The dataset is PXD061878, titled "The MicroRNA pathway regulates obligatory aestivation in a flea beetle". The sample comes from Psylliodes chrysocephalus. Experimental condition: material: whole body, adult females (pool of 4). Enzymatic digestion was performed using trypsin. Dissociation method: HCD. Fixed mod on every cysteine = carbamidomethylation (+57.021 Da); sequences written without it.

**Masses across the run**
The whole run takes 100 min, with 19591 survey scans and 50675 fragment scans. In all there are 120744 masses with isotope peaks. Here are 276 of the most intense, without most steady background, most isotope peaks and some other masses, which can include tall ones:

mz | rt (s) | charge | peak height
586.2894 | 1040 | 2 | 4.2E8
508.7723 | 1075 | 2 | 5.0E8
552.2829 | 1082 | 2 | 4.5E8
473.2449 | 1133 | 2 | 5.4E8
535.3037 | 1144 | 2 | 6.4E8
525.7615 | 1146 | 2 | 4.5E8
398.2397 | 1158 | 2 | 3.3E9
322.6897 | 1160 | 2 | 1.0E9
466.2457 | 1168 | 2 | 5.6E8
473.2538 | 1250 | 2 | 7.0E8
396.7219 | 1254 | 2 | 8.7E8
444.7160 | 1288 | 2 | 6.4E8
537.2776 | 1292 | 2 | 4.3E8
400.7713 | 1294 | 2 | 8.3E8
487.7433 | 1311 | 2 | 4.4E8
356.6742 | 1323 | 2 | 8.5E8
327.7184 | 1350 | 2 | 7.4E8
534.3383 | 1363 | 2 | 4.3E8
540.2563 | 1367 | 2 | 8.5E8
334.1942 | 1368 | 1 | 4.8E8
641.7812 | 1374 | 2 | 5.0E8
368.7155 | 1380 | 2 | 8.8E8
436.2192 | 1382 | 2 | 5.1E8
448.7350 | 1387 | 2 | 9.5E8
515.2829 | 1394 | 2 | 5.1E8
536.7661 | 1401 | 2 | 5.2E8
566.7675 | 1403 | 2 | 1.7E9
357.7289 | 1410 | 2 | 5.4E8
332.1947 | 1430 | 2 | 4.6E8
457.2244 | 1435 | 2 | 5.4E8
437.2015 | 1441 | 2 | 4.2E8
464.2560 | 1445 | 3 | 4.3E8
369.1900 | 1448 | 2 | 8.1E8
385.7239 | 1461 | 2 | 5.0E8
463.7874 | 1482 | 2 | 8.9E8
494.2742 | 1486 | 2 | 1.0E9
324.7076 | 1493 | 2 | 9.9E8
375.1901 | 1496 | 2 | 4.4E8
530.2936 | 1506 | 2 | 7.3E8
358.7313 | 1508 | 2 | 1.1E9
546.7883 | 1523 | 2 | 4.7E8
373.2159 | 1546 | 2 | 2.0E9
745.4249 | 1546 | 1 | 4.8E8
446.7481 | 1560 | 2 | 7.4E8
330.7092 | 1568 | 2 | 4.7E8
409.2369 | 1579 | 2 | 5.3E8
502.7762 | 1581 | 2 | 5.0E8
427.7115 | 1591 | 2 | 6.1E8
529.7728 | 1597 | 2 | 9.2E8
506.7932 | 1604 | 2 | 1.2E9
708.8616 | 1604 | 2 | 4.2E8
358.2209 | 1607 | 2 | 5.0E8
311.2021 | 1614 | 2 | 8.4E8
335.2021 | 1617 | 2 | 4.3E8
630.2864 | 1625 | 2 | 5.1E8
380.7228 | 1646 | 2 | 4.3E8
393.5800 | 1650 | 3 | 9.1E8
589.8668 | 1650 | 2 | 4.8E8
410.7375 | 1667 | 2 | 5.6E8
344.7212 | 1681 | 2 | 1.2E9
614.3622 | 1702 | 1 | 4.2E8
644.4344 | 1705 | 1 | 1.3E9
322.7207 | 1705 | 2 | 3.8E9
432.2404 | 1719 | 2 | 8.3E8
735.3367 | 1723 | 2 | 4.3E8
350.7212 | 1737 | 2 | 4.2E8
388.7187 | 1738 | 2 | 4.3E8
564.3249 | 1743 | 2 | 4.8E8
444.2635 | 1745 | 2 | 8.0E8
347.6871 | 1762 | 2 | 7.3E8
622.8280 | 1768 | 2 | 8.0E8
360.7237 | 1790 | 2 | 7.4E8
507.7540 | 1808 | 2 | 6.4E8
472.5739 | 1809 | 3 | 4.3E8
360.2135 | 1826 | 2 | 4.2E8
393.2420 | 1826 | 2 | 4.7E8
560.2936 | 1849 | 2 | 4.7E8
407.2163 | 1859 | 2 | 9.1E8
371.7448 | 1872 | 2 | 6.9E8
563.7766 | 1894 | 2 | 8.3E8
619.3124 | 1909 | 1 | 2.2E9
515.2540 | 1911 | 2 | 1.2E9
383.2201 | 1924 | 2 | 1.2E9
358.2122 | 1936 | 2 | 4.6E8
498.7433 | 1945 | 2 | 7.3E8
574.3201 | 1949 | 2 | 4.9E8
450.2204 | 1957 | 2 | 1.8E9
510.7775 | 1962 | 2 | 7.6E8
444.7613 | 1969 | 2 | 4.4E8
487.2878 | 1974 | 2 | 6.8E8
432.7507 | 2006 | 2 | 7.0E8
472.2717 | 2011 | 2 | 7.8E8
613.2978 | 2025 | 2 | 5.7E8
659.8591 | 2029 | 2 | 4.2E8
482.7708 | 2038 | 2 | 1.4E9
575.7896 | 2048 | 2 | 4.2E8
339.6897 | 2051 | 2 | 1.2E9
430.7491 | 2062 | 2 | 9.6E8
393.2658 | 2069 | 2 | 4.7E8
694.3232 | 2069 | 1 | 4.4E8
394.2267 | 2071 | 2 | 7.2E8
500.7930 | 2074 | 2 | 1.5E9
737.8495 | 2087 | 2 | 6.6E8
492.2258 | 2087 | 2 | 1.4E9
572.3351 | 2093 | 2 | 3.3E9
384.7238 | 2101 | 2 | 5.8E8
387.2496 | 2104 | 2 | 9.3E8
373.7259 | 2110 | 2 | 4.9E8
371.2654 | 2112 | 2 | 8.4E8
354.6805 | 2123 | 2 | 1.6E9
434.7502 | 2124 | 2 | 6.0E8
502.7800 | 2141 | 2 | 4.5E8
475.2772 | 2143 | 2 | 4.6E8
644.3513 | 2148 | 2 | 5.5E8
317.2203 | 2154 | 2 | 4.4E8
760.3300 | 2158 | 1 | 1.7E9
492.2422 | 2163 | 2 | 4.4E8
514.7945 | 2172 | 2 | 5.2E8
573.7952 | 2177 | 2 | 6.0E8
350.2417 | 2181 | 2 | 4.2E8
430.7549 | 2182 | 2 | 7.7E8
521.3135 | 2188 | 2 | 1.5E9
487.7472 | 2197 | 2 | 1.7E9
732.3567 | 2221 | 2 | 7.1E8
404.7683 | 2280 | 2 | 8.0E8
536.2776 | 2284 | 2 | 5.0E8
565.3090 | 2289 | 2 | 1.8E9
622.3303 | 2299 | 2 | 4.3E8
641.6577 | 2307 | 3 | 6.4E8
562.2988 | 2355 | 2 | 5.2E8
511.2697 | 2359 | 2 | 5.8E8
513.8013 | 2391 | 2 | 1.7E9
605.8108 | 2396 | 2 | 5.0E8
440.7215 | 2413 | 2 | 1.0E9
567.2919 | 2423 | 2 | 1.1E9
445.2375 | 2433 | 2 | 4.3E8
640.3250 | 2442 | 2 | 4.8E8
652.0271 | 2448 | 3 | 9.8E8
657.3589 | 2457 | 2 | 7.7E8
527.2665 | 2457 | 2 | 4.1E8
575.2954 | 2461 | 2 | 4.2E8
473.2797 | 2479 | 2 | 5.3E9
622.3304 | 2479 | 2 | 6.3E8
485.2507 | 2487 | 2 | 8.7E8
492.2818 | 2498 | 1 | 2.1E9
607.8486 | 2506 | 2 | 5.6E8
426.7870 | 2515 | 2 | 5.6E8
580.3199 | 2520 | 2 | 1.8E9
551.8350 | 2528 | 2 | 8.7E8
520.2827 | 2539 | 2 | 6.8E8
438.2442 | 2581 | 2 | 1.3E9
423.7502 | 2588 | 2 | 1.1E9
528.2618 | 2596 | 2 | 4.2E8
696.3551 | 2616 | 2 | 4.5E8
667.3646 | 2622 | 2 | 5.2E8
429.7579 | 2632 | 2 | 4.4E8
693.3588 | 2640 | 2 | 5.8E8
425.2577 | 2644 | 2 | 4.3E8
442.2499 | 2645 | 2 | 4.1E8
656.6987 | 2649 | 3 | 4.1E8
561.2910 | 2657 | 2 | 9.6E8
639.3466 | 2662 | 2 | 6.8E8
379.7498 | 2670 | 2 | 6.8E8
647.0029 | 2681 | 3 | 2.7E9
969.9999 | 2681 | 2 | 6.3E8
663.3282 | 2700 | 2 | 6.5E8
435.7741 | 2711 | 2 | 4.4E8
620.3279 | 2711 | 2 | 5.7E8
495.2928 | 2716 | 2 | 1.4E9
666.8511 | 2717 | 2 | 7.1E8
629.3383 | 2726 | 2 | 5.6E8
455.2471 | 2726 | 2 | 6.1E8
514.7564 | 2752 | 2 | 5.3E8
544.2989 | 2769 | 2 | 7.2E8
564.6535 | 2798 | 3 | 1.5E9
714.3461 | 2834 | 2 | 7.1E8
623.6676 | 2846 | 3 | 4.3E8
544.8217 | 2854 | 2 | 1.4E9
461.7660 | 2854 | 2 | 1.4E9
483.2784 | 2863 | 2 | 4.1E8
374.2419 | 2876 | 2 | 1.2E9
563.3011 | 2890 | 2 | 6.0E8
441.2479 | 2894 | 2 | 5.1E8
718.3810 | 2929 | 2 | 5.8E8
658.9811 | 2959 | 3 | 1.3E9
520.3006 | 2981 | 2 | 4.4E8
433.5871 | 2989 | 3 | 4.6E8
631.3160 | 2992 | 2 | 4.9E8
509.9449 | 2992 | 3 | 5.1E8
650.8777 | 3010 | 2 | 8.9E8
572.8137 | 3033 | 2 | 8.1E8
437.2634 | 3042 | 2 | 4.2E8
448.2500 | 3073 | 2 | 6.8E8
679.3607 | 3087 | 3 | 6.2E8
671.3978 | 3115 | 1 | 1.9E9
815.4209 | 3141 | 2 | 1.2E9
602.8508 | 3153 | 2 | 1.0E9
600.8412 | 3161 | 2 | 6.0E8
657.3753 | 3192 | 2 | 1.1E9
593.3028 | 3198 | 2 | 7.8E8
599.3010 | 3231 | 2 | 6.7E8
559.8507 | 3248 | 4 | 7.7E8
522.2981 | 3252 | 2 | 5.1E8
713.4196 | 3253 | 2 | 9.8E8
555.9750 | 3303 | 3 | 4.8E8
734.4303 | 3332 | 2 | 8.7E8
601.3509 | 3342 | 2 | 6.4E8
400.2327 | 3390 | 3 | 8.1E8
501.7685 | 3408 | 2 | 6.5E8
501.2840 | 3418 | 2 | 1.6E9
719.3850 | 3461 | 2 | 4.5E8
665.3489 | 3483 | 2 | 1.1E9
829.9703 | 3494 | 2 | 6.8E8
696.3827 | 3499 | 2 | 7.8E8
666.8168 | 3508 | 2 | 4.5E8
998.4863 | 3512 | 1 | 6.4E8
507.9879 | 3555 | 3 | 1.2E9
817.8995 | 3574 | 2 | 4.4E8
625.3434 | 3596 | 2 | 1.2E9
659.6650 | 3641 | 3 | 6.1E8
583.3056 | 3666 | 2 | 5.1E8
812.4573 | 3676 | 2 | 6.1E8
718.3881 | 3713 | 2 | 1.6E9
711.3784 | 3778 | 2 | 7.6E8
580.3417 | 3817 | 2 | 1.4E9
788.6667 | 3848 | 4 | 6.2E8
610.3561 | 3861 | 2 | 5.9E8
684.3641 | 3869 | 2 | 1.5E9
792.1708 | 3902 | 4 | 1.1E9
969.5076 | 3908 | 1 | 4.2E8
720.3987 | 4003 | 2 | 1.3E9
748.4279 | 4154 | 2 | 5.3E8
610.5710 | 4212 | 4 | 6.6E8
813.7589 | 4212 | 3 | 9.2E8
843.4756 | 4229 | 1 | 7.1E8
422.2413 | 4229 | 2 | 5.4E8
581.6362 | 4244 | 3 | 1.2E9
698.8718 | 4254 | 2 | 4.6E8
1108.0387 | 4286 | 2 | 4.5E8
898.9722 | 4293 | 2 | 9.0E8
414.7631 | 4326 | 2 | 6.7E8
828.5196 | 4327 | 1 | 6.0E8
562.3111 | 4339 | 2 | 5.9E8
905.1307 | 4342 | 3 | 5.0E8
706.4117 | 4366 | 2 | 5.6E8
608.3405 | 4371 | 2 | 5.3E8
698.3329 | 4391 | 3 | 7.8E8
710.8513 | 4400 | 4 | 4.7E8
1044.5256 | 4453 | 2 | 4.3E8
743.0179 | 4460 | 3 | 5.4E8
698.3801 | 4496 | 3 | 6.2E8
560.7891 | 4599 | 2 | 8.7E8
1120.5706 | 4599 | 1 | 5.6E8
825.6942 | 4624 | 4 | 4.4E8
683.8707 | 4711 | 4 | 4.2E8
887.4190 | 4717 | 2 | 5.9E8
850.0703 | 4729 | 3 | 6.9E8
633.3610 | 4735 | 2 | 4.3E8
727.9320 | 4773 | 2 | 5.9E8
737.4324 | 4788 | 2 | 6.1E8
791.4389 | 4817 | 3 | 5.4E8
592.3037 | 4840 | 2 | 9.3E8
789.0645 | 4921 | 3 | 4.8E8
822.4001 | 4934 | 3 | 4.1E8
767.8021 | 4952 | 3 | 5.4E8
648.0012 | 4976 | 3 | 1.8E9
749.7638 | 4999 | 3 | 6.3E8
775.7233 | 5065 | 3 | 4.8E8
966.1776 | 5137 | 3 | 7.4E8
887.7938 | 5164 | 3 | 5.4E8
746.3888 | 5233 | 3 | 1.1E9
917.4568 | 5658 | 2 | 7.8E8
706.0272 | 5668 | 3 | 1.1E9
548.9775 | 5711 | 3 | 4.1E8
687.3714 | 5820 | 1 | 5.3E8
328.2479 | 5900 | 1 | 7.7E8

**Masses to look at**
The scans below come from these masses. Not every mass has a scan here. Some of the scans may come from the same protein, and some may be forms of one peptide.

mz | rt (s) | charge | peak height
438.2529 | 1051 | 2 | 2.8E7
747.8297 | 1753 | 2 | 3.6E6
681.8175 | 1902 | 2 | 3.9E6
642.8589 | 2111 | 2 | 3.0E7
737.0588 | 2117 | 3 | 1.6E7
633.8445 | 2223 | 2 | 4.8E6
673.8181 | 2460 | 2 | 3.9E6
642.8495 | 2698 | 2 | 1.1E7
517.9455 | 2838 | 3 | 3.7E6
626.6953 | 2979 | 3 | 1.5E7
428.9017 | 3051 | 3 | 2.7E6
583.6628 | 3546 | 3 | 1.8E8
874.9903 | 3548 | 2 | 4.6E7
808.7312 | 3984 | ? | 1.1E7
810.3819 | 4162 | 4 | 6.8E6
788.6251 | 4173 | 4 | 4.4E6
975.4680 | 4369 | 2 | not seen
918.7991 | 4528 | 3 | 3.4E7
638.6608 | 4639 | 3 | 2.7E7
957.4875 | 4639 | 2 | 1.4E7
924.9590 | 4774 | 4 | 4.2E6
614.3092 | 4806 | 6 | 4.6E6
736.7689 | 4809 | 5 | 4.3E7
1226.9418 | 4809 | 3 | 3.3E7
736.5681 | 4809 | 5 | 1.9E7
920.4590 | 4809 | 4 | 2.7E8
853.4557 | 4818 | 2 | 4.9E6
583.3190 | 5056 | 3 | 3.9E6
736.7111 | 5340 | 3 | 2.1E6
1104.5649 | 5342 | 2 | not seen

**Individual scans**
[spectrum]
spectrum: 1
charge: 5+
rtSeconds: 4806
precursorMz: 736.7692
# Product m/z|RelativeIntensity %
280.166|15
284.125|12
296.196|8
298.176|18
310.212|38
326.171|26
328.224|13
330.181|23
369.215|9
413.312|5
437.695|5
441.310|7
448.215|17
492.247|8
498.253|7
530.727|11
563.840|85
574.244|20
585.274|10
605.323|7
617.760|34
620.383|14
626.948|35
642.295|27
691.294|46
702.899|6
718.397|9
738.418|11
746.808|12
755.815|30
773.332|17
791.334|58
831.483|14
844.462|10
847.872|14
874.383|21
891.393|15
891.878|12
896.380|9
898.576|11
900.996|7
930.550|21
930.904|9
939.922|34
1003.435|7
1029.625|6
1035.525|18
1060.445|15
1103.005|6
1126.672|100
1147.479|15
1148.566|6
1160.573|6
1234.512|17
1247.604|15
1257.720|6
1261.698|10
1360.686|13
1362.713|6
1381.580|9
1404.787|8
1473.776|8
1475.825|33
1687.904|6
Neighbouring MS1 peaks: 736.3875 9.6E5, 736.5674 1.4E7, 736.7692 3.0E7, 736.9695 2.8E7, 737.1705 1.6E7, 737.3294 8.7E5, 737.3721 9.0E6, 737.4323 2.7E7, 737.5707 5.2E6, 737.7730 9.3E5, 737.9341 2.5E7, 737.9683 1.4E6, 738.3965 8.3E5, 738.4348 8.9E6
Fragment annotation:
448.215  y4
585.274  y5
642.295  y6
773.332  y7
874.383  y8
437.695  y8^2
1003.435  y9
1060.445  y10
530.727  y10^2
1147.479  y11
574.244  y11^2
1234.512  y12
617.760  y12^2
1381.580  y13
691.294  y13^2
755.815  y14^2
791.334  y15^2
847.872  y16^2
891.393  y17^2
939.922  y18^2
626.948  y18^3
328.224  b3
441.310  b4
898.576  b8
1257.720  b11
1404.787  b12
702.899  b12^2
1475.825  b13
738.418  b13^2
1687.904  b15
844.462  b15^2
900.996  b16^2
746.808  y14-18^2
930.904  y18-18^2
310.212  b3-18
413.312  a4
280.166  int(LPS-18)
284.125  int(APD)
298.176  int(LPS)
326.171  int(PDL)
369.215  int(PSIA)
498.253  int(PSIAE)
Sequences that fit:
1. LTLLSTIRPDFFAPDLPSIAEFSSGETMGHSADR with an M+1 precursor, 99%
Source protein: acetyl-CoA C-acyltransferase (PSYICH_LOCUS14316, A0A9P0DD85)

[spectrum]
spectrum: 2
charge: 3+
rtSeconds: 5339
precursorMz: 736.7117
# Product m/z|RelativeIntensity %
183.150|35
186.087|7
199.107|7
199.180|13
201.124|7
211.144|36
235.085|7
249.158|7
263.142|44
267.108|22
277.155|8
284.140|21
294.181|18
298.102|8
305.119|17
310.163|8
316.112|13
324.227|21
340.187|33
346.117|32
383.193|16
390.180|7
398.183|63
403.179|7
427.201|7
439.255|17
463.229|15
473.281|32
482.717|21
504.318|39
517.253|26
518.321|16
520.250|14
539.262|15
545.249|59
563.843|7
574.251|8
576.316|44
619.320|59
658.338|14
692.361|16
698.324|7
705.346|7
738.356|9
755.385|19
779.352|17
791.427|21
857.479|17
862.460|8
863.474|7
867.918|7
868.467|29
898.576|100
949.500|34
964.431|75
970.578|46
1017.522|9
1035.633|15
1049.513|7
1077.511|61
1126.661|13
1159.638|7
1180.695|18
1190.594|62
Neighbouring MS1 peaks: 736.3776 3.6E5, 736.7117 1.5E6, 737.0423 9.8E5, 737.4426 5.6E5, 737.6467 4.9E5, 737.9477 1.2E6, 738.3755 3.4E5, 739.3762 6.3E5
Fragment annotation:
692.361  y6
791.427  y7
862.460  y8
949.500  y9
1159.638  y11
316.112  b3
705.346  b6
298.102  b3-18
574.251  b5-18
Sequences that fit:
1. EADIYLLDDPLSAVDIMVSK with an M+1 precursor, 90%
Source protein: Uncharacterized protein (PSYICH_LOCUS1019, A0A9P0G3T6)

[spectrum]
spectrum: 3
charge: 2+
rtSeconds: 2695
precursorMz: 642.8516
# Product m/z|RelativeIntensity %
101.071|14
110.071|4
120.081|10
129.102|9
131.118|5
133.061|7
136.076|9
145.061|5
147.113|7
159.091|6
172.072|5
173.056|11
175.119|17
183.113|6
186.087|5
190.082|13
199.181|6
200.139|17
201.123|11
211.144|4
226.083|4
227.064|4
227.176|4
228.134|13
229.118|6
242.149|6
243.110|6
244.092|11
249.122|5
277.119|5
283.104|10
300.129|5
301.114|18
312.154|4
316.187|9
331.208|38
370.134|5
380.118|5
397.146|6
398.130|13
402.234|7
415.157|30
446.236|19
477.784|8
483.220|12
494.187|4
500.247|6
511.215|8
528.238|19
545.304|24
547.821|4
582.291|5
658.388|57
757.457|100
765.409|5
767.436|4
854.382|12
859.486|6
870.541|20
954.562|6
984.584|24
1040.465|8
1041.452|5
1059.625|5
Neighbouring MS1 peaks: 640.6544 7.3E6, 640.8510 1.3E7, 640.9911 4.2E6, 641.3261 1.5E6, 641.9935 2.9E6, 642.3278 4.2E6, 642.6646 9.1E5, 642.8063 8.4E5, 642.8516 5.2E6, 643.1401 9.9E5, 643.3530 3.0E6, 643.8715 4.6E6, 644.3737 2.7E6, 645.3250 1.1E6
Fragment annotation:
175.119  y1
331.208  y3
446.236  y4
545.304  y5
658.388  y6
757.457  y7
870.541  y8
984.584  y9
173.056  b2
301.114  b3
415.157  b4
528.238  b5
547.821  y10-18^2
283.104  b3-18
397.146  b4-18
398.130  b4-17
511.215  b5-17
145.061  a2
500.247  a5
186.087  int(GQ)
200.139  int(NI-28)
228.134  int(NI)
243.110  int(QN)
300.129  int(GQN)
101.071  Q immonium
Sequences that fit:
1. N(deam)GQNIVLVDGVR, 95%
Source protein: acetyl-CoA C-acyltransferase (PSYICH_LOCUS14316, A0A9P0DD85)

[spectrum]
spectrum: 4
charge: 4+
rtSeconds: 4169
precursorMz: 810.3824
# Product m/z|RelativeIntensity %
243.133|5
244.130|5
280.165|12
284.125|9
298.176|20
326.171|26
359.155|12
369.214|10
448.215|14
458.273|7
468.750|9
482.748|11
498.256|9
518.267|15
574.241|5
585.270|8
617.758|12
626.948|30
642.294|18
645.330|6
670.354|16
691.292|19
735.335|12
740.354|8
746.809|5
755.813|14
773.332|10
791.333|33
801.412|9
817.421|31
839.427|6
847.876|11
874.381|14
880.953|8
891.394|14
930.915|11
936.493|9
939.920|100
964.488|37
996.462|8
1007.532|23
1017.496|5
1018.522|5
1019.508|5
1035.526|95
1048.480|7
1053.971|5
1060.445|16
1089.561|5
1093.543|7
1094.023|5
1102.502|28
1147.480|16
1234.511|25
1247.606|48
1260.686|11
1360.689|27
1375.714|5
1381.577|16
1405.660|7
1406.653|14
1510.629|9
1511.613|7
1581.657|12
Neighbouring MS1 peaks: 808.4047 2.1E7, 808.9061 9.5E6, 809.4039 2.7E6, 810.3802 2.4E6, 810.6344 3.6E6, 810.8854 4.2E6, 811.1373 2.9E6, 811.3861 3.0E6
Fragment annotation:
448.215  y4
585.270  y5
642.294  y6
773.332  y7
874.381  y8
1060.445  y10
1147.480  y11
574.241  y11^2
1234.511  y12
617.758  y12^2
1381.577  y13
691.292  y13^2
1510.629  y14
755.813  y14^2
1581.657  y15
791.333  y15^2
847.876  y16^2
891.394  y17^2
939.920  y18^2
626.948  y18^3
996.462  y19^2
1053.971  y20^2
1102.502  y21^2
735.335  y21^3
458.273  b4
670.354  b6
817.421  b7
964.488  b8
482.748  b8^2
1035.526  b9
518.267  b9^2
1247.606  b11
1360.689  b12
746.809  y14-18^2
930.915  y18-18^2
936.493  a8
1007.532  a9
280.165  int(LPS-18)
284.125  int(APD)
298.176  int(LPS)
326.171  int(PDL)
369.214  int(PSIA)
498.256  int(PSIAE)
Sequences that fit:
1. STIRPDFFAPDLPSIAEFSSGETMGHSADR, 99%
Source protein: acetyl-CoA C-acyltransferase (PSYICH_LOCUS14316, A0A9P0DD85)

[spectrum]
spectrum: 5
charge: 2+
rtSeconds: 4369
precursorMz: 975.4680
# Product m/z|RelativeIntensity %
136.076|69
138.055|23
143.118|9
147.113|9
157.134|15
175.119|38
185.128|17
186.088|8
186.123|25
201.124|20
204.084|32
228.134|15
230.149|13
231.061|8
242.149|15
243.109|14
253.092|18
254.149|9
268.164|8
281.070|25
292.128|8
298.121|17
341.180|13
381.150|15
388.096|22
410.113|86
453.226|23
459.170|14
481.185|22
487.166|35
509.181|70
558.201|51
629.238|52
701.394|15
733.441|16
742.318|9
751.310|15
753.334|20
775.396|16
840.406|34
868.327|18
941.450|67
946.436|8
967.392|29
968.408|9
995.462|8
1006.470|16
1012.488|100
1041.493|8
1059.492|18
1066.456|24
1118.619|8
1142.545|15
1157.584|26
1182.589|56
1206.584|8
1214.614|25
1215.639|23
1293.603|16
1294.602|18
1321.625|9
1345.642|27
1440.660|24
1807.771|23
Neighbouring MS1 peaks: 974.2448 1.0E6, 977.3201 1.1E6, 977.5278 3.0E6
Fragment annotation: nothing assigned
Sequences that fit: not identified

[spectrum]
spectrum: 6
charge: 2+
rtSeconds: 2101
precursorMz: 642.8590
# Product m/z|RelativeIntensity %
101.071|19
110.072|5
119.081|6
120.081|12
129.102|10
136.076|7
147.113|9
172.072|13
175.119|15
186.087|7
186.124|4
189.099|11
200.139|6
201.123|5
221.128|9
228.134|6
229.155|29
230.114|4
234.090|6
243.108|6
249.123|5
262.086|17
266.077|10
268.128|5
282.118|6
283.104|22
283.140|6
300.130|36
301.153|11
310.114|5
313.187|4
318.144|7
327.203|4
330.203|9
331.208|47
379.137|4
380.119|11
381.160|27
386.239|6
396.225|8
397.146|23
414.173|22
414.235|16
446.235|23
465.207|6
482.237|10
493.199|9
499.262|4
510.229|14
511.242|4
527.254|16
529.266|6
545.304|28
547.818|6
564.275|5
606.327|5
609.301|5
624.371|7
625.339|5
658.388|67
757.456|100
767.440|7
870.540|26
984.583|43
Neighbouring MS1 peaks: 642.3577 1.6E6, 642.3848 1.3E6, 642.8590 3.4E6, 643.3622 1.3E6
Fragment annotation:
175.119  y1
331.208  y3
446.235  y4
545.304  y5
658.388  y6
757.456  y7
870.540  y8
984.583  y9
172.072  b2
300.130  b3
414.173  b4
527.254  b5
547.818  y10-18^2
282.118  b3-18
283.104  b3-17
397.146  b4-17
510.229  b5-17
609.301  b6-17
499.262  a5
186.087  int(GQ)
200.139  int(NI-28)
228.134  int(NI)
243.108  int(QN)
327.203  int(NIV)
101.071  Q immonium
Sequences that fit:
1. NGQNIVLVDGVR with an M+1 precursor, 99%
Source protein: acetyl-CoA C-acyltransferase (PSYICH_LOCUS14316, A0A9P0DD85)

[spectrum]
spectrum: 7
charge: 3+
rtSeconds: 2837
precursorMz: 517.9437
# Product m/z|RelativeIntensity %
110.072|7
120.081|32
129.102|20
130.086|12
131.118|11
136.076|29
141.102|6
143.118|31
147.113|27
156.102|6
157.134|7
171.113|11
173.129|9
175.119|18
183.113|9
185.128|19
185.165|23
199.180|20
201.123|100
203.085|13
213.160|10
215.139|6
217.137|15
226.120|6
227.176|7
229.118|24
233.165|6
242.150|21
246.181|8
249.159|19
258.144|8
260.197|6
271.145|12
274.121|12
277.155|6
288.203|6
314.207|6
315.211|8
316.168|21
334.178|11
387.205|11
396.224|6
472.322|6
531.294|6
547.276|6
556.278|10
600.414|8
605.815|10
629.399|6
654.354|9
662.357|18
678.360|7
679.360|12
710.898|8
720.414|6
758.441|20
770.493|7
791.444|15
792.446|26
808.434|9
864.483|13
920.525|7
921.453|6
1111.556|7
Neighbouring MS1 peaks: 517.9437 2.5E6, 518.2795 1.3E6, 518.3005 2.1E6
Fragment annotation:
147.113  y1
246.181  y2
173.129  y3^2
1111.556  y9
556.278  y9^2
605.815  y10^2
662.357  y11^2
229.118  b2
129.102  y1-18
130.086  y1-17
547.276  y9-18^2
201.123  a2
314.207  a3
110.072  H immonium
Sequences that fit:
1. DILVEADHQWVVK, 99%
Source protein: non-specific serine/threonine protein kinase (PSYICH_LOCUS249, A0A9P0C8R5)

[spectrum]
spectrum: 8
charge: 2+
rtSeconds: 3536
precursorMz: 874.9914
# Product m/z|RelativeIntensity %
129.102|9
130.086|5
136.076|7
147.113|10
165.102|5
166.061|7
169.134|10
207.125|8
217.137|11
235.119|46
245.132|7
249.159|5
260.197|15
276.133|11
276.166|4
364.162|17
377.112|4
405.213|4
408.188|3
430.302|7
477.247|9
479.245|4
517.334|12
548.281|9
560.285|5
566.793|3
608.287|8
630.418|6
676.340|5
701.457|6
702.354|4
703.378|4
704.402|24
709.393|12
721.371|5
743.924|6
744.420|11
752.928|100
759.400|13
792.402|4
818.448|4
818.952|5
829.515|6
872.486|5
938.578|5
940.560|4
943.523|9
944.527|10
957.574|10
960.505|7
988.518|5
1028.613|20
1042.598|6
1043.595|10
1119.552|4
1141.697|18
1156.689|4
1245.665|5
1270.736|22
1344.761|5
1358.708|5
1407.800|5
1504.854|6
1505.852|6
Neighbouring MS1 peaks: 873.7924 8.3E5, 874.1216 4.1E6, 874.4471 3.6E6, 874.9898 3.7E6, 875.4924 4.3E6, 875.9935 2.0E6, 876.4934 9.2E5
Fragment annotation:
147.113  y1
260.197  y2
430.302  y4
517.334  y5
630.418  y6
701.457  y7
829.515  y8
957.574  y9
1028.613  y10
1141.697  y11
1270.736  y12
1407.800  y13
704.402  y13^2
1504.854  y14
752.928  y14^2
818.448  y15^2
245.132  b2
479.245  b4
608.287  b5
721.371  b6
792.402  b7
1119.552  b10
560.285  b10^2
129.102  y1-18
130.086  y1-17
743.924  y14-18^2
744.420  y14-17^2
217.137  a2
207.125  int(PH-28)
235.119  int(PH)
364.162  int(PHE)
477.247  int(PHEL)
548.281  int(PHELA)
676.340  int(PHELAQ)
818.952  y15^2+i
1505.852  y14+i
Sequences that fit:
1. LMPHELAQQALSGILK, 99%
Source protein: acetyl-CoA C-acyltransferase (PSYICH_LOCUS14316, A0A9P0DD85)

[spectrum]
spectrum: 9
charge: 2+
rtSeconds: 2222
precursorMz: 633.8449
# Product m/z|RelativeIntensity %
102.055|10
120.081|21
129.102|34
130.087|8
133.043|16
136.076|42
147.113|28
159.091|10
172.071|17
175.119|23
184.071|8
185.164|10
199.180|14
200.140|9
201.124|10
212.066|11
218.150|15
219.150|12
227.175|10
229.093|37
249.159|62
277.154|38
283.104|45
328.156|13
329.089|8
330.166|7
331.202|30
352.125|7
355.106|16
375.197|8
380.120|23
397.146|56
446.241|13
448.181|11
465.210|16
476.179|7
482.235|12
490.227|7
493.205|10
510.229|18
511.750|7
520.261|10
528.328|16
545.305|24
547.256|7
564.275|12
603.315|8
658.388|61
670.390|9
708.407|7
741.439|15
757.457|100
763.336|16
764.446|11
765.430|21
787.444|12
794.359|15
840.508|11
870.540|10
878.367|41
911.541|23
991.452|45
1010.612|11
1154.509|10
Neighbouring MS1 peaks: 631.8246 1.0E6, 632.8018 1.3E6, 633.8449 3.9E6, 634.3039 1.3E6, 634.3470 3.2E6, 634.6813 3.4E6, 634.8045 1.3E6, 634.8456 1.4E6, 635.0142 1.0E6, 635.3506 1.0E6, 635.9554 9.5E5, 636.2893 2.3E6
Against scan 3, this peptide measures about 18.01 Da lighter. Recurring here: scan 3's y1, y5, y6, y7 and y8. Shifted by that mass: scan 3's b3 to 283.104, b4 to 397.146, b5 to 510.229.
Fragment annotation:
175.119  y1
545.305  y5
658.388  y6
757.457  y7
870.540  y8
172.071  b2
283.104  b3
397.146  b4
510.229  b5
380.120  b4-17
493.205  b5-17
482.235  a5
Sequences that fit:
1. NGQ(-nh3)NIVLVDGVR, 60%
2. NGQN(-nh3)IVLVDGVR, 10%
3. anything else, 30%
Source protein: acetyl-CoA C-acyltransferase (PSYICH_LOCUS14316, A0A9P0DD85), if the peptide is right

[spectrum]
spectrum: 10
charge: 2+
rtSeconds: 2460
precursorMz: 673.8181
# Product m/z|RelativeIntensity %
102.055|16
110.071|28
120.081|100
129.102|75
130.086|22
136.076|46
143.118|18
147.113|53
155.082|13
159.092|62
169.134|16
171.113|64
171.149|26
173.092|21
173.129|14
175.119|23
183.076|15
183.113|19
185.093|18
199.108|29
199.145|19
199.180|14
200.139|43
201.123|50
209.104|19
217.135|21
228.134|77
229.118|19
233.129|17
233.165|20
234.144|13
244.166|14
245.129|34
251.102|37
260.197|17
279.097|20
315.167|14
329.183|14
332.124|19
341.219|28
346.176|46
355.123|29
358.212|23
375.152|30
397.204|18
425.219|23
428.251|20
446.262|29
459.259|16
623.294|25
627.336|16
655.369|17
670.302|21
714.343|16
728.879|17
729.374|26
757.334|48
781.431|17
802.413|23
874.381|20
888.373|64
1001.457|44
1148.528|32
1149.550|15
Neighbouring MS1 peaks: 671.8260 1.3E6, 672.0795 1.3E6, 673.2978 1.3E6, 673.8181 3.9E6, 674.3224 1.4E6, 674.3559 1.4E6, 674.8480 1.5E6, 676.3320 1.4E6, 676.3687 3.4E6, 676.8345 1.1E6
Fragment annotation:
147.113  y1
234.144  y2
397.204  y3
670.302  y6
757.334  y7
888.373  y8
1001.457  y9
1148.528  y10
623.294  y11^2
199.108  b2
346.176  b3
459.259  b4
129.102  y1-18
130.086  y1-17
171.113  a2
358.212  int(PFL)
120.081  F immonium
136.076  Y immonium
Sequences that fit:
1. TPFLMSGTDYSK, 99%
Source protein: acetyl-CoA C-acyltransferase (PSYICH_LOCUS14316, A0A9P0DD85)

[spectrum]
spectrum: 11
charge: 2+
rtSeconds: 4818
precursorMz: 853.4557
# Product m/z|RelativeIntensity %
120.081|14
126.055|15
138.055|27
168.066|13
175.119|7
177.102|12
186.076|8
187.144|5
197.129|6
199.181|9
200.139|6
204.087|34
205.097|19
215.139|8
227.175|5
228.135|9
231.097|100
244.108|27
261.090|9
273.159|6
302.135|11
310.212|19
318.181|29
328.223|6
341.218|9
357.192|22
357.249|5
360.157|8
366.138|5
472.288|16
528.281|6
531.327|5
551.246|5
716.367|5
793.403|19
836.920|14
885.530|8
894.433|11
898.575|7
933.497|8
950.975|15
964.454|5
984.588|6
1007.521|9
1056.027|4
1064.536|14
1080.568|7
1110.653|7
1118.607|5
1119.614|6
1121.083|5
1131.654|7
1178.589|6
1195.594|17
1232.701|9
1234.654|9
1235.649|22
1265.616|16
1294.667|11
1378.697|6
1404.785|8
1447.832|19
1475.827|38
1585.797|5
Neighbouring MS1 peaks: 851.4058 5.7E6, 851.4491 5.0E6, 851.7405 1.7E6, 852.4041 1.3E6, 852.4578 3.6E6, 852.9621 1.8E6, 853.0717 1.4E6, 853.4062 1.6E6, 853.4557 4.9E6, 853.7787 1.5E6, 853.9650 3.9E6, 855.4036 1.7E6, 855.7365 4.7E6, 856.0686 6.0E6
Fragment annotation:
231.097  y2
302.135  y3
964.454  y8
1178.589  y10
1265.616  y11
1378.697  y12
215.139  b2
328.223  b3
898.575  b8
1110.653  b10
1404.785  b12
1475.827  b13
197.129  b2-18
310.212  b3-18
187.144  a2
1447.832  a13
360.157  int(PDF)
120.081  F immonium
Sequences that fit:
1. LTLLSTIRPDFFAPD, 90%
Source protein: acetyl-CoA C-acyltransferase (PSYICH_LOCUS14316, A0A9P0DD85)

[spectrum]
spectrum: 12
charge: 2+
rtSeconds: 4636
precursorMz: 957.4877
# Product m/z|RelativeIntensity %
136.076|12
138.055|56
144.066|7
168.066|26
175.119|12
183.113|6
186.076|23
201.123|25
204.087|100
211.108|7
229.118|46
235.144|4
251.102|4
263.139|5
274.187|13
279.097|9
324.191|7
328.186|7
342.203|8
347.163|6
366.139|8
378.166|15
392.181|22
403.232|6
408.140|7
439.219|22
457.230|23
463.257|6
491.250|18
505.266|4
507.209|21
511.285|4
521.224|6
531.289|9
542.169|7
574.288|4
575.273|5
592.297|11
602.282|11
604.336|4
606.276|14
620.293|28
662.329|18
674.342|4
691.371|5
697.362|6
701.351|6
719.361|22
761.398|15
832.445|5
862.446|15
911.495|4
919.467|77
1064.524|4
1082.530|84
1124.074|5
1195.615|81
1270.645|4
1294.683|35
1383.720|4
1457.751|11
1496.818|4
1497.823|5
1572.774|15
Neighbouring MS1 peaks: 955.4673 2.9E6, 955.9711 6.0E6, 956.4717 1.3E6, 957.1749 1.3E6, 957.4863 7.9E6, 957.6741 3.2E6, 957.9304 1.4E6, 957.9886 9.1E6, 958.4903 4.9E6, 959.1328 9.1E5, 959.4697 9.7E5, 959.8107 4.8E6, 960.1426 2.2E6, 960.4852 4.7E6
Fragment annotation:
175.119  y1
274.187  y2
403.232  y3
531.289  y4
662.329  y5
761.398  y6
862.446  y7
919.467  y8
1082.530  y9
1195.615  y10
1294.683  y11
1457.751  y12
1572.774  y13
229.118  b2
342.203  b3
457.230  b4
620.293  b5
719.361  b6
832.445  b7
1064.524  y9-18
211.108  b2-18
324.191  b3-18
439.219  b4-18
602.282  b5-18
701.351  b6-18
201.123  a2
592.297  a5
691.371  a6
235.144  int(YV-28)
251.102  int(DY-28)
263.139  int(YV)
279.097  int(DY)
328.186  int(VID)
378.166  int(DYV)
392.181  int(IDY)
491.250  int(VIDY)
136.076  Y immonium
Sequences that fit:
1. EVIDYVIYGTVMQEVR, 99%
Source protein: acetyl-CoA C-acyltransferase (PSYICH_LOCUS14316, A0A9P0DD85)

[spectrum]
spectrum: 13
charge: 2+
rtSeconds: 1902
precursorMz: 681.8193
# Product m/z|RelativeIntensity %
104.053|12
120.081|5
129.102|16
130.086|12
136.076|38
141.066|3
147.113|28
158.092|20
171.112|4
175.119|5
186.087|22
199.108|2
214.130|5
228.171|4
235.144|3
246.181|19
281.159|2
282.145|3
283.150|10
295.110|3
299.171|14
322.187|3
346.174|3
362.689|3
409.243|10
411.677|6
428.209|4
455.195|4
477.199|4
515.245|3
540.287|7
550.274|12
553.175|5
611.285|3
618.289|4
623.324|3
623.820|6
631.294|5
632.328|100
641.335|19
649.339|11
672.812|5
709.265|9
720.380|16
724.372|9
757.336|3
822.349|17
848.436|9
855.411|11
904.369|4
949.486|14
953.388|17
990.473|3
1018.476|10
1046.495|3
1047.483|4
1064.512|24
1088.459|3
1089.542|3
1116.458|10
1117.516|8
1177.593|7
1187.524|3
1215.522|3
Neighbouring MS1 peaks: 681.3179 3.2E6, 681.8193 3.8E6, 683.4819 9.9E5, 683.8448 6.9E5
Compared with scan 10, the neutral mass is about 16.00 Da heavier. Shared peaks include scan 10's b2, b3, y1 and y7. Moved by the same mass, divided by the ion's charge: that scan's y8 to 904.369, y11^2 to 631.294.
Fragment annotation:
147.113  y1
757.336  y7
904.369  y8
631.294  y11^2
199.108  b2
346.174  b3
129.102  y1-18
130.086  y1-17
171.112  a2
672.812  p-18^2
104.053  M immonium
120.081  F immonium
136.076  Y immonium
Sequences that fit:
1. TPFLM(ox)SGTDYSK, 99%
Source protein: acetyl-CoA C-acyltransferase (PSYICH_LOCUS14316, A0A9P0DD85)
Further peaks fit a co-eluting peptide: NALDTQAVNNFR, charge 2, m/z 681.84; its peaks: y1 175.119, b2 186.087, b3 299.171, y2 322.187, b5 515.245, y4 550.274, y5 649.339, y6 720.380, y7 848.436, y8 949.486, y9 1064.512, y10 1177.593

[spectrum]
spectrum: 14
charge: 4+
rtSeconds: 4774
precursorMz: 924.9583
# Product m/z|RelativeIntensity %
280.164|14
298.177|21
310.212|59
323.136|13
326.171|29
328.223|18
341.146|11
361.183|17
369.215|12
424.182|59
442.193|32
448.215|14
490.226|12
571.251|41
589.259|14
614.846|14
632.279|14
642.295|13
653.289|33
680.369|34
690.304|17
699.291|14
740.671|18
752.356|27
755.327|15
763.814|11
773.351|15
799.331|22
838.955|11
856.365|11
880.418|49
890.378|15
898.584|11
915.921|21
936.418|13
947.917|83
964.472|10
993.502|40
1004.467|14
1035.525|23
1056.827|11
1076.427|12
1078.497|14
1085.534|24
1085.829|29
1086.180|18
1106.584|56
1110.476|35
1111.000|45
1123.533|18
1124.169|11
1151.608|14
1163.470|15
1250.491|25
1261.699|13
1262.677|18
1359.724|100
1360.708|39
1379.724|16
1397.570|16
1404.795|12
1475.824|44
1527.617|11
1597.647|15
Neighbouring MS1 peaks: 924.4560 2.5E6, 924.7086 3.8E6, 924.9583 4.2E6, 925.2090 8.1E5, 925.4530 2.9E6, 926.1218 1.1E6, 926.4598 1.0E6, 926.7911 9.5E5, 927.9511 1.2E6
Fragment annotation:
361.183  y3
448.215  y4
642.295  y6
890.378  y8
1076.427  y10
1163.470  y11
1250.491  y12
1397.570  y13
699.291  y13^2
763.814  y14^2
1597.647  y15
799.331  y15^2
947.917  y18^2
632.279  y18^3
1004.467  y19^2
740.671  y21^3
328.223  b3
898.584  b8
1404.795  b12
1475.824  b13
915.921  y18-64^2
310.212  b3-18
280.164  int(LPS-18)
298.177  int(LPS)
326.171  int(PDL)
369.215  int(PSIA)
Sequences that fit:
1. LTLLSTIRPDFFAPDLPSIAEFSSGETM(ox)GHSADR with an M+2 precursor, 90%
Source protein: acetyl-CoA C-acyltransferase (PSYICH_LOCUS14316, A0A9P0DD85)

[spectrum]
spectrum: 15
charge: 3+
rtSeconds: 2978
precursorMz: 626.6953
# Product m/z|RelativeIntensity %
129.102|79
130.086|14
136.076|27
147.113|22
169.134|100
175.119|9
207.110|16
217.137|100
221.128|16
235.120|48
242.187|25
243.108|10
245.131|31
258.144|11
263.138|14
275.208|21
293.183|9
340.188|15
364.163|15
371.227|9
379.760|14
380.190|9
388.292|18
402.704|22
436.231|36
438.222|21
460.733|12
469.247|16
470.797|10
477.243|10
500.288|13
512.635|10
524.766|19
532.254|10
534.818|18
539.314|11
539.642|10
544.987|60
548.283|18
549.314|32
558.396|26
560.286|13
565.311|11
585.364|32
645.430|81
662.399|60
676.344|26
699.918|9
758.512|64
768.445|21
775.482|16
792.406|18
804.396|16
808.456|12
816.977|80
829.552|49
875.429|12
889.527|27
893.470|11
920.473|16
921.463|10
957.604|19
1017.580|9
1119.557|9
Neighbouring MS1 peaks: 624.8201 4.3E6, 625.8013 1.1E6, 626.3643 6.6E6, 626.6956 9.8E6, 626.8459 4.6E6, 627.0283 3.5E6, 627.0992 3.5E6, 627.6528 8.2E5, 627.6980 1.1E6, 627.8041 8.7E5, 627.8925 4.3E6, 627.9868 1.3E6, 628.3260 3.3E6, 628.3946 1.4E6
Fragment annotation:
147.113  y1
275.208  y2
388.292  y3
558.396  y5
645.430  y6
758.512  y7
379.760  y7^2
829.552  y8
957.604  y9
699.918  y13^2
768.445  y14^2
512.635  y14^3
816.977  y15^2
544.987  y15^3
245.131  b2
792.406  b7
920.473  b8
460.733  b8^2
524.766  b9^2
1119.557  b10
560.286  b10^2
129.102  y1-18
130.086  y1-17
470.797  y9-17^2
534.818  y10-17^2
808.456  y15-17^2
217.137  a2
235.120  int(PH)
242.187  int(LK)
258.144  int(LSG)
364.163  int(PHE)
371.227  int(LSGI)
380.190  int(HEL)
477.243  int(PHEL)
548.283  int(PHELA)
676.344  int(PHELAQ)
Sequences that fit:
1. LMPHELAQQALSGILKK with an M+1 precursor, 99%
Source protein: acetyl-CoA C-acyltransferase (PSYICH_LOCUS14316, A0A9P0DD85)

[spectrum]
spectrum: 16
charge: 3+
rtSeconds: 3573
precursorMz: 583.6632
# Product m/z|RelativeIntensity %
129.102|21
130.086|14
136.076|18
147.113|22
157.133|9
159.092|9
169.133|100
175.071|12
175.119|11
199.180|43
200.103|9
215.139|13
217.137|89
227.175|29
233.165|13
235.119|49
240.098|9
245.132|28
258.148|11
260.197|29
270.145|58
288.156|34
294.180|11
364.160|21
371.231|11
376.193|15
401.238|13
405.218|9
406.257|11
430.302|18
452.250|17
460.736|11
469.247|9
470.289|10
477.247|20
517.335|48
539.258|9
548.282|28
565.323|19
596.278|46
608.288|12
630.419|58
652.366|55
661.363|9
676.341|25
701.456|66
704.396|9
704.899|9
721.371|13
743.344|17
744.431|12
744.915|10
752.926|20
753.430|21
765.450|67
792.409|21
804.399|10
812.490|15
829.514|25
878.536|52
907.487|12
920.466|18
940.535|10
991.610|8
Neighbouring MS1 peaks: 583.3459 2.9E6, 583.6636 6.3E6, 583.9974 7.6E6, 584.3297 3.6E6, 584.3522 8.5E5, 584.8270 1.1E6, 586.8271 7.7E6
Same neutral mass as scan 8, at another charge. The peaks in common include scan 8's y2, y4, y5, y6, y7, y8, y13^2 and y14^2.
Fragment annotation:
147.113  y1
260.197  y2
430.302  y4
517.335  y5
630.419  y6
701.456  y7
829.514  y8
704.396  y13^2
752.926  y14^2
245.132  b2
608.288  b5
721.371  b6
792.409  b7
920.466  b8
460.736  b8^2
129.102  y1-18
130.086  y1-17
812.490  y8-17
406.257  y8-18^2
470.289  y9-18^2
217.137  a2
364.160  int(PHE)
371.231  int(LSGI)
477.247  int(PHEL)
548.282  int(PHELA)
676.341  int(PHELAQ)
704.899  y13^2+i
753.430  y14^2+i
Sequences that fit:
1. LMPHELAQQALSGILK, 99%
Source protein: acetyl-CoA C-acyltransferase (PSYICH_LOCUS14316, A0A9P0DD85)
Further peaks fit a co-eluting peptide: LIAWYDNEFGYSNR, charge 3, m/z 583.27; its peaks: y1 175.119, b2 227.175, y3 376.193, y4 539.258, y5 596.278, y6 743.344

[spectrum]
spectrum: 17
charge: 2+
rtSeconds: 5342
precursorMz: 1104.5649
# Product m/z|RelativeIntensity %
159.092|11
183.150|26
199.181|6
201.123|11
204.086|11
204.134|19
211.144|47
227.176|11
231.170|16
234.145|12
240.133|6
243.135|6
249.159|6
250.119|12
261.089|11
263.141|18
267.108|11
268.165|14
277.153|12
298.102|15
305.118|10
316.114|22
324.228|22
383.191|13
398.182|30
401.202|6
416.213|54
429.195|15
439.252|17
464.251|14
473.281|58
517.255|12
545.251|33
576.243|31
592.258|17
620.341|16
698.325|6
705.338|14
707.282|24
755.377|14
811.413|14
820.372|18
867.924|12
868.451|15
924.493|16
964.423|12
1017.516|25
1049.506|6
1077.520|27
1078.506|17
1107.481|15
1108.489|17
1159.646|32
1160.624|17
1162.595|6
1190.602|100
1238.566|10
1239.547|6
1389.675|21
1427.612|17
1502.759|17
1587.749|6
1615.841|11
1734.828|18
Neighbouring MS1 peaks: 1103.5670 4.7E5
Fragment annotation:
234.145  y2
464.251  y4
1159.646  y11
1389.675  y13
1502.759  y14
1615.841  y15
316.114  b3
429.195  b4
592.258  b5
705.338  b6
298.102  b3-18
401.202  a4
Sequences that fit:
1. EADIYLLDDPLSAVDIMVSK with an M+1 precursor, 90%
Source protein: Uncharacterized protein (PSYICH_LOCUS1019, A0A9P0G3T6)

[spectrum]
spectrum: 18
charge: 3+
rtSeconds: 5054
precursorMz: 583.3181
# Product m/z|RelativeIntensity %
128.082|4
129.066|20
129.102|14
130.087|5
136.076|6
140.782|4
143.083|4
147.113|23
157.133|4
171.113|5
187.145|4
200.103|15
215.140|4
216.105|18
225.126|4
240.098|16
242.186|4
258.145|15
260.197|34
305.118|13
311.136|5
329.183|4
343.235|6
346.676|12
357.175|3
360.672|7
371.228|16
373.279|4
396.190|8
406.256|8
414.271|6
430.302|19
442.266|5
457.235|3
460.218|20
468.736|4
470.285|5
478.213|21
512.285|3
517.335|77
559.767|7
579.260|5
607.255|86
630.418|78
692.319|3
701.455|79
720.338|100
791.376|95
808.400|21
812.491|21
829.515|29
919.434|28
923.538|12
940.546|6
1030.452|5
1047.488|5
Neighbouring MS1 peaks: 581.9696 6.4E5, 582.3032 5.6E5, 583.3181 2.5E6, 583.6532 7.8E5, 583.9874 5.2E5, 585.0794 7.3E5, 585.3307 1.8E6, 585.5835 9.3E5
Fragment annotation: nothing assigned
Sequences that fit: no peptide assigned

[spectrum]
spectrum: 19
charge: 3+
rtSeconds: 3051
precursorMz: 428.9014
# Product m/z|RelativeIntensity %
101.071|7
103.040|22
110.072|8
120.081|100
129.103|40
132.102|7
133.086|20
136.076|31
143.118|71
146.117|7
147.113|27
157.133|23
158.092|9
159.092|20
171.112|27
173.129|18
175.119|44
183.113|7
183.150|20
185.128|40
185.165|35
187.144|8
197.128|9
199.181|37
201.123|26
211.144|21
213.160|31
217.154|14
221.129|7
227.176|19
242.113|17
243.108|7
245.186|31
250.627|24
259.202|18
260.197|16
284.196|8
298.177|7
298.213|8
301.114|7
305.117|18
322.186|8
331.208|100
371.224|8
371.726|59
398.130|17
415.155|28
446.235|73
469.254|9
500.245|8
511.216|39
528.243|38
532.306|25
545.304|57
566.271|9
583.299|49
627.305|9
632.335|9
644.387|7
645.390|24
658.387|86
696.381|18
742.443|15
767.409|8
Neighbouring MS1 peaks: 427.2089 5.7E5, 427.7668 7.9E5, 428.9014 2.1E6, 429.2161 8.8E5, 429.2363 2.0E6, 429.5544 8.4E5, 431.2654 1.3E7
The same neutral mass as scan 3, at another charge, but 6 min later. Recurring here: that scan's b3, b4, b5, y1, y3, y4, y5 and y6.
Fragment annotation:
175.119  y1
331.208  y3
446.235  y4
545.304  y5
658.387  y6
301.114  b3
415.155  b4
528.243  b5
627.305  b6
158.092  y1-17
398.130  b4-17
511.216  b5-17
500.245  a5
101.071  Q immonium
Sequences that fit:
1. N(deam)GQNIVLVDGVR, 90%
2. NGQ(deam)NIVLVDGVR, 5%
Source protein: acetyl-CoA C-acyltransferase (PSYICH_LOCUS14316, A0A9P0DD85)

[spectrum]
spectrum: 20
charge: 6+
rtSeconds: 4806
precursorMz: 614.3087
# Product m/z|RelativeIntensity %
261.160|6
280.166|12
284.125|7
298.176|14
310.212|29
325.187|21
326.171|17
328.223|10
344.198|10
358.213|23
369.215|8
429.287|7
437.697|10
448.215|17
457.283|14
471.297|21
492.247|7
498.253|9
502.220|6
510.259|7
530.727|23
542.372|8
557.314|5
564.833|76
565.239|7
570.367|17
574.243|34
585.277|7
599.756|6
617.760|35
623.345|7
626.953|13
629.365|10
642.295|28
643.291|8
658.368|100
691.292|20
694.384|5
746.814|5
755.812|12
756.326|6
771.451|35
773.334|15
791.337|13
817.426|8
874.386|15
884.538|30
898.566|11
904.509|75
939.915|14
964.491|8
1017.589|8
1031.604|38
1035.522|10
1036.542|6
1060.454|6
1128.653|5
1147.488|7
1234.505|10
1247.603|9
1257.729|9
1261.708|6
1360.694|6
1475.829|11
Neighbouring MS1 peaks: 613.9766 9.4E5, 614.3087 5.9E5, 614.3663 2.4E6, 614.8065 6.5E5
Fragment annotation:
448.215  y4
585.277  y5
642.295  y6
773.334  y7
874.386  y8
437.697  y8^2
502.220  y9^2
1060.454  y10
530.727  y10^2
1147.488  y11
574.243  y11^2
1234.505  y12
617.760  y12^2
691.292  y13^2
755.812  y14^2
791.337  y15^2
939.915  y18^2
626.953  y18^3
328.223  b3
898.566  b8
1257.729  b11
629.365  b11^2
1475.829  b13
565.239  y11-18^2
746.814  y14-18^2
310.212  b3-18
694.384  b12-17^2
280.166  int(LPS-18)
284.125  int(APD)
298.176  int(LPS)
326.171  int(PDL)
369.215  int(PSIA)
498.253  int(PSIAE)
510.259  int(PDLPS)
623.345  int(PDLPSI)
Sequences that fit:
1. LTLLSTIRPDFFAPDLPSIAEFSSGETMGHSADR with an M+2 precursor, 99%
Source protein: acetyl-CoA C-acyltransferase (PSYICH_LOCUS14316, A0A9P0DD85)

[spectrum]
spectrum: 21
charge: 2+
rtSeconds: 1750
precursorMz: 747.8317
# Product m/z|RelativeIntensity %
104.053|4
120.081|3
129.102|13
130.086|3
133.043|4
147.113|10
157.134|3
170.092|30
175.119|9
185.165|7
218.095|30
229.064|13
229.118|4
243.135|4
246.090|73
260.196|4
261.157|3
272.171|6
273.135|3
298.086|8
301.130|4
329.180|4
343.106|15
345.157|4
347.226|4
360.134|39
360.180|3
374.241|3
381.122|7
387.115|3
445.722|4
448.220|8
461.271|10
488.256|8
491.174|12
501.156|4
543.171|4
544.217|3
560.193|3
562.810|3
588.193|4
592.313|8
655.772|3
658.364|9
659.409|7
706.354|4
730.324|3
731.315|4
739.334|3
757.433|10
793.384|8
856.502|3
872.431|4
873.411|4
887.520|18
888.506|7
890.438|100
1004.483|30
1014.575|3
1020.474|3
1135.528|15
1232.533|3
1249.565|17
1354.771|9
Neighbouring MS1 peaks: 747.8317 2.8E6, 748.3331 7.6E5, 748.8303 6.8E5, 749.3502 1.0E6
Fragment annotation:
147.113  y1
260.196  y2
347.226  y3
461.271  y4
592.313  y5
706.354  y6
793.384  y7
890.438  y8
445.722  y8^2
1004.483  y9
1135.528  y10
1249.565  y11
246.090  b2
360.134  b3
491.174  b4
129.102  y1-18
130.086  y1-17
872.431  y8-18
873.411  y8-17
1232.533  y11-17
229.064  b2-17
343.106  b3-17
588.193  b5-17
218.095  a2
544.217  int(PSNMN)
104.053  M immonium
Sequences that fit:
1. NMNMNPSNMNSLK, 99%
Source protein: NADH-ubiquinone oxidoreductase chain 6 (nad6, A0A3G1GS54)

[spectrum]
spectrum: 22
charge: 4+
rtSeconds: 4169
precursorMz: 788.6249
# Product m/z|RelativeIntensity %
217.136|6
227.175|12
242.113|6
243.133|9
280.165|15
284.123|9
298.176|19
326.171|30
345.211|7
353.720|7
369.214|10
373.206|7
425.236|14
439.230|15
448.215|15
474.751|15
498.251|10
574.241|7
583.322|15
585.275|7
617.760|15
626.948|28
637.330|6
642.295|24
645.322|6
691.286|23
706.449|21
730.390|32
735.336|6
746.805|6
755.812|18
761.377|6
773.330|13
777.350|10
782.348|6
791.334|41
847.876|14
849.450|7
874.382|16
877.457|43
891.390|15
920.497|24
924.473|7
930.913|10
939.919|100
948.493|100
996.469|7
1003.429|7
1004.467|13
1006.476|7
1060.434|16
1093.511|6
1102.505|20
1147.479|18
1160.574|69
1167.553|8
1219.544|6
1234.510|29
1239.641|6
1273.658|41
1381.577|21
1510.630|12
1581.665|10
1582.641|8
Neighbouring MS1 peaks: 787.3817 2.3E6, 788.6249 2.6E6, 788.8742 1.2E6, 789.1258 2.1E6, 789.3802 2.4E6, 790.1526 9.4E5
Relative to scan 4, this peptide measures about 87.03 Da lighter. The peaks in common include scan 4's y15^2, y16^2, y17^2, y18^2, y18^3, y19^2, y21^2 and y21^3. Shifted by that mass, divided by the ion's charge: that scan's b6 to 583.322 (b5 here), b7 to 730.390 (b6 here), b8 to 877.457 (b7 here), b8^2 to 439.230 (b7^2 here), b9 to 948.493 (b8 here).
Fragment annotation:
448.215  y4
585.275  y5
642.295  y6
773.330  y7
874.382  y8
1003.429  y9
1060.434  y10
1147.479  y11
574.241  y11^2
1234.510  y12
617.760  y12^2
1381.577  y13
691.286  y13^2
1510.630  y14
755.812  y14^2
1581.665  y15
791.334  y15^2
847.876  y16^2
891.390  y17^2
939.919  y18^2
626.948  y18^3
996.469  y19^2
1102.505  y21^2
735.336  y21^3
583.322  b5
730.390  b6
877.457  b7
439.230  b7^2
948.493  b8
474.751  b8^2
1160.574  b10
1273.658  b11
637.330  b11^2
746.805  y14-18^2
930.913  y18-18^2
920.497  a8
280.165  int(LPS-18)
284.123  int(APD)
298.176  int(LPS)
326.171  int(PDL)
369.214  int(PSIA)
645.322  int(PSIAEF)
Sequences that fit:
1. TIRPDFFAPDLPSIAEFSSGETMGHSADR, 99%
Source protein: acetyl-CoA C-acyltransferase (PSYICH_LOCUS14316, A0A9P0DD85)

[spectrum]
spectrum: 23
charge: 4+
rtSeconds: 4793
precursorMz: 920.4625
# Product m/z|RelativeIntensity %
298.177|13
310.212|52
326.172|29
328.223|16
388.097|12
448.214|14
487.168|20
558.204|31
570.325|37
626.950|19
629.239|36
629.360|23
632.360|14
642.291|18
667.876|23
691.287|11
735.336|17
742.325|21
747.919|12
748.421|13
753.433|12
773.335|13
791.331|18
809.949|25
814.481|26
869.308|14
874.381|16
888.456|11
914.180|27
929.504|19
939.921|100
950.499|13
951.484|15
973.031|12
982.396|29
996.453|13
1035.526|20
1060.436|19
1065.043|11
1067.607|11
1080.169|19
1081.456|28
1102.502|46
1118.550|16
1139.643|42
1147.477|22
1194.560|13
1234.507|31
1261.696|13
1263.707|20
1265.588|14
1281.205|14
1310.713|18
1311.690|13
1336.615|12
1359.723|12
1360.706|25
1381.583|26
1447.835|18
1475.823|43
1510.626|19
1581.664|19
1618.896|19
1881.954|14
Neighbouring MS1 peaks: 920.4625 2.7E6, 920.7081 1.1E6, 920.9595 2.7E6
Compared with scan 4, this peptide measures about 440.32 Da heavier. The peaks in common include scan 4's y14, y15, y15^2, y18^2, y18^3, y19^2, y21^2 and y21^3. Shifted by that mass: that scan's b9 to 1475.823 (b13 here).
Fragment annotation:
448.214  y4
642.291  y6
773.335  y7
874.381  y8
1060.436  y10
1147.477  y11
1234.507  y12
1381.583  y13
691.287  y13^2
1510.626  y14
1581.664  y15
791.331  y15^2
939.921  y18^2
626.950  y18^3
996.453  y19^2
1102.502  y21^2
735.336  y21^3
1080.169  y30^3
328.223  b3
629.360  b11^2
1475.823  b13
310.212  b3-18
1447.835  a13
298.177  int(LPS)
326.172  int(PDL)
Sequences that fit:
1. LTLLSTIRPDFFAPDLPSIAEFSSGETMGHSADR, 90%
Source protein: acetyl-CoA C-acyltransferase (PSYICH_LOCUS14316, A0A9P0DD85)

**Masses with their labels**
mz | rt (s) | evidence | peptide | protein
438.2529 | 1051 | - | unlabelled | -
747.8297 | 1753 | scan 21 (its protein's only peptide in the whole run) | NMNMNPSNMNSLK | nad6 (rests on one peptide)
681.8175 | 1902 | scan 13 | TPFLM(ox)SGTDYSK | acetyl-CoA C-acyltransferase (A0A9P0DD85)
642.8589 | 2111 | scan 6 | NGQNIVLVDGVR with an M+1 precursor | acetyl-CoA C-acyltransferase (A0A9P0DD85)
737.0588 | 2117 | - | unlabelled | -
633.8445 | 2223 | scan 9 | NGQ(-nh3)NIVLVDGVR (uncertain) | acetyl-CoA C-acyltransferase (A0A9P0DD85), if the peptide is right
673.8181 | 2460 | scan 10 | TPFLMSGTDYSK | acetyl-CoA C-acyltransferase (A0A9P0DD85)
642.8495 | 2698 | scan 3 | N(deam)GQNIVLVDGVR | acetyl-CoA C-acyltransferase (A0A9P0DD85)
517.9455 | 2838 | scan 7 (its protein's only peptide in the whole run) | DILVEADHQWVVK | non-specific serine/threonine protein kinase (A0A9P0C8R5) (rests on one peptide)
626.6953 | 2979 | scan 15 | LMPHELAQQALSGILKK with an M+1 precursor | acetyl-CoA C-acyltransferase (A0A9P0DD85)
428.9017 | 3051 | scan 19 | N(deam)GQNIVLVDGVR (site uncertain) | acetyl-CoA C-acyltransferase (A0A9P0DD85)
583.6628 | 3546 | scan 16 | LMPHELAQQALSGILK | acetyl-CoA C-acyltransferase (A0A9P0DD85)
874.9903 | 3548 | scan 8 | LMPHELAQQALSGILK | acetyl-CoA C-acyltransferase (A0A9P0DD85)
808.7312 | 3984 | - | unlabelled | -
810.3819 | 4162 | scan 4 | STIRPDFFAPDLPSIAEFSSGETMGHSADR | acetyl-CoA C-acyltransferase (A0A9P0DD85)
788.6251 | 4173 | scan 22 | TIRPDFFAPDLPSIAEFSSGETMGHSADR | acetyl-CoA C-acyltransferase (A0A9P0DD85)
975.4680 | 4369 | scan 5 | unlabelled | -
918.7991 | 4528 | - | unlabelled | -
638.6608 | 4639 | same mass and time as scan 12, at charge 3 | EVIDYVIYGTVMQEVR | acetyl-CoA C-acyltransferase (A0A9P0DD85)
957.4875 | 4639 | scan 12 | EVIDYVIYGTVMQEVR | acetyl-CoA C-acyltransferase (A0A9P0DD85)
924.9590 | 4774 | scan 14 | LTLLSTIRPDFFAPDLPSIAEFSSGETM(ox)GHSADR with an M+2 precursor | acetyl-CoA C-acyltransferase (A0A9P0DD85)
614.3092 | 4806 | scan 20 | LTLLSTIRPDFFAPDLPSIAEFSSGETMGHSADR with an M+2 precursor | acetyl-CoA C-acyltransferase (A0A9P0DD85)
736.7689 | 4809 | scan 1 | LTLLSTIRPDFFAPDLPSIAEFSSGETMGHSADR with an M+1 precursor | acetyl-CoA C-acyltransferase (A0A9P0DD85)
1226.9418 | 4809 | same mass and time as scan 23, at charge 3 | LTLLSTIRPDFFAPDLPSIAEFSSGETMGHSADR | acetyl-CoA C-acyltransferase (A0A9P0DD85)
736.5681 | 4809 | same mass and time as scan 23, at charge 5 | LTLLSTIRPDFFAPDLPSIAEFSSGETMGHSADR | acetyl-CoA C-acyltransferase (A0A9P0DD85)
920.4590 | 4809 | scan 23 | LTLLSTIRPDFFAPDLPSIAEFSSGETMGHSADR | acetyl-CoA C-acyltransferase (A0A9P0DD85)
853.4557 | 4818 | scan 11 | LTLLSTIRPDFFAPD | acetyl-CoA C-acyltransferase (A0A9P0DD85)
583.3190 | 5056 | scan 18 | unlabelled | -
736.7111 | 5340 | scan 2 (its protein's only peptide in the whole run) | EADIYLLDDPLSAVDIMVSK with an M+1 precursor | Uncharacterized protein (A0A9P0G3T6) (rests on one peptide)
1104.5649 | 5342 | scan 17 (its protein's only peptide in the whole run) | EADIYLLDDPLSAVDIMVSK with an M+1 precursor | Uncharacterized protein (A0A9P0G3T6) (rests on one peptide)

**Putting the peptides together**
- Scans 1, 3, 4, 6, 8, 10, 11, 12, 13, 14, 15, 16, 19, 20, 22 and 23: 9 peptides of acetyl-CoA C-acyltransferase (PSYICH_LOCUS14316, A0A9P0DD85). These scans cover residues 45-85, 91-106 and 191-224 of its 474 residues. Scan 9 may belong here too.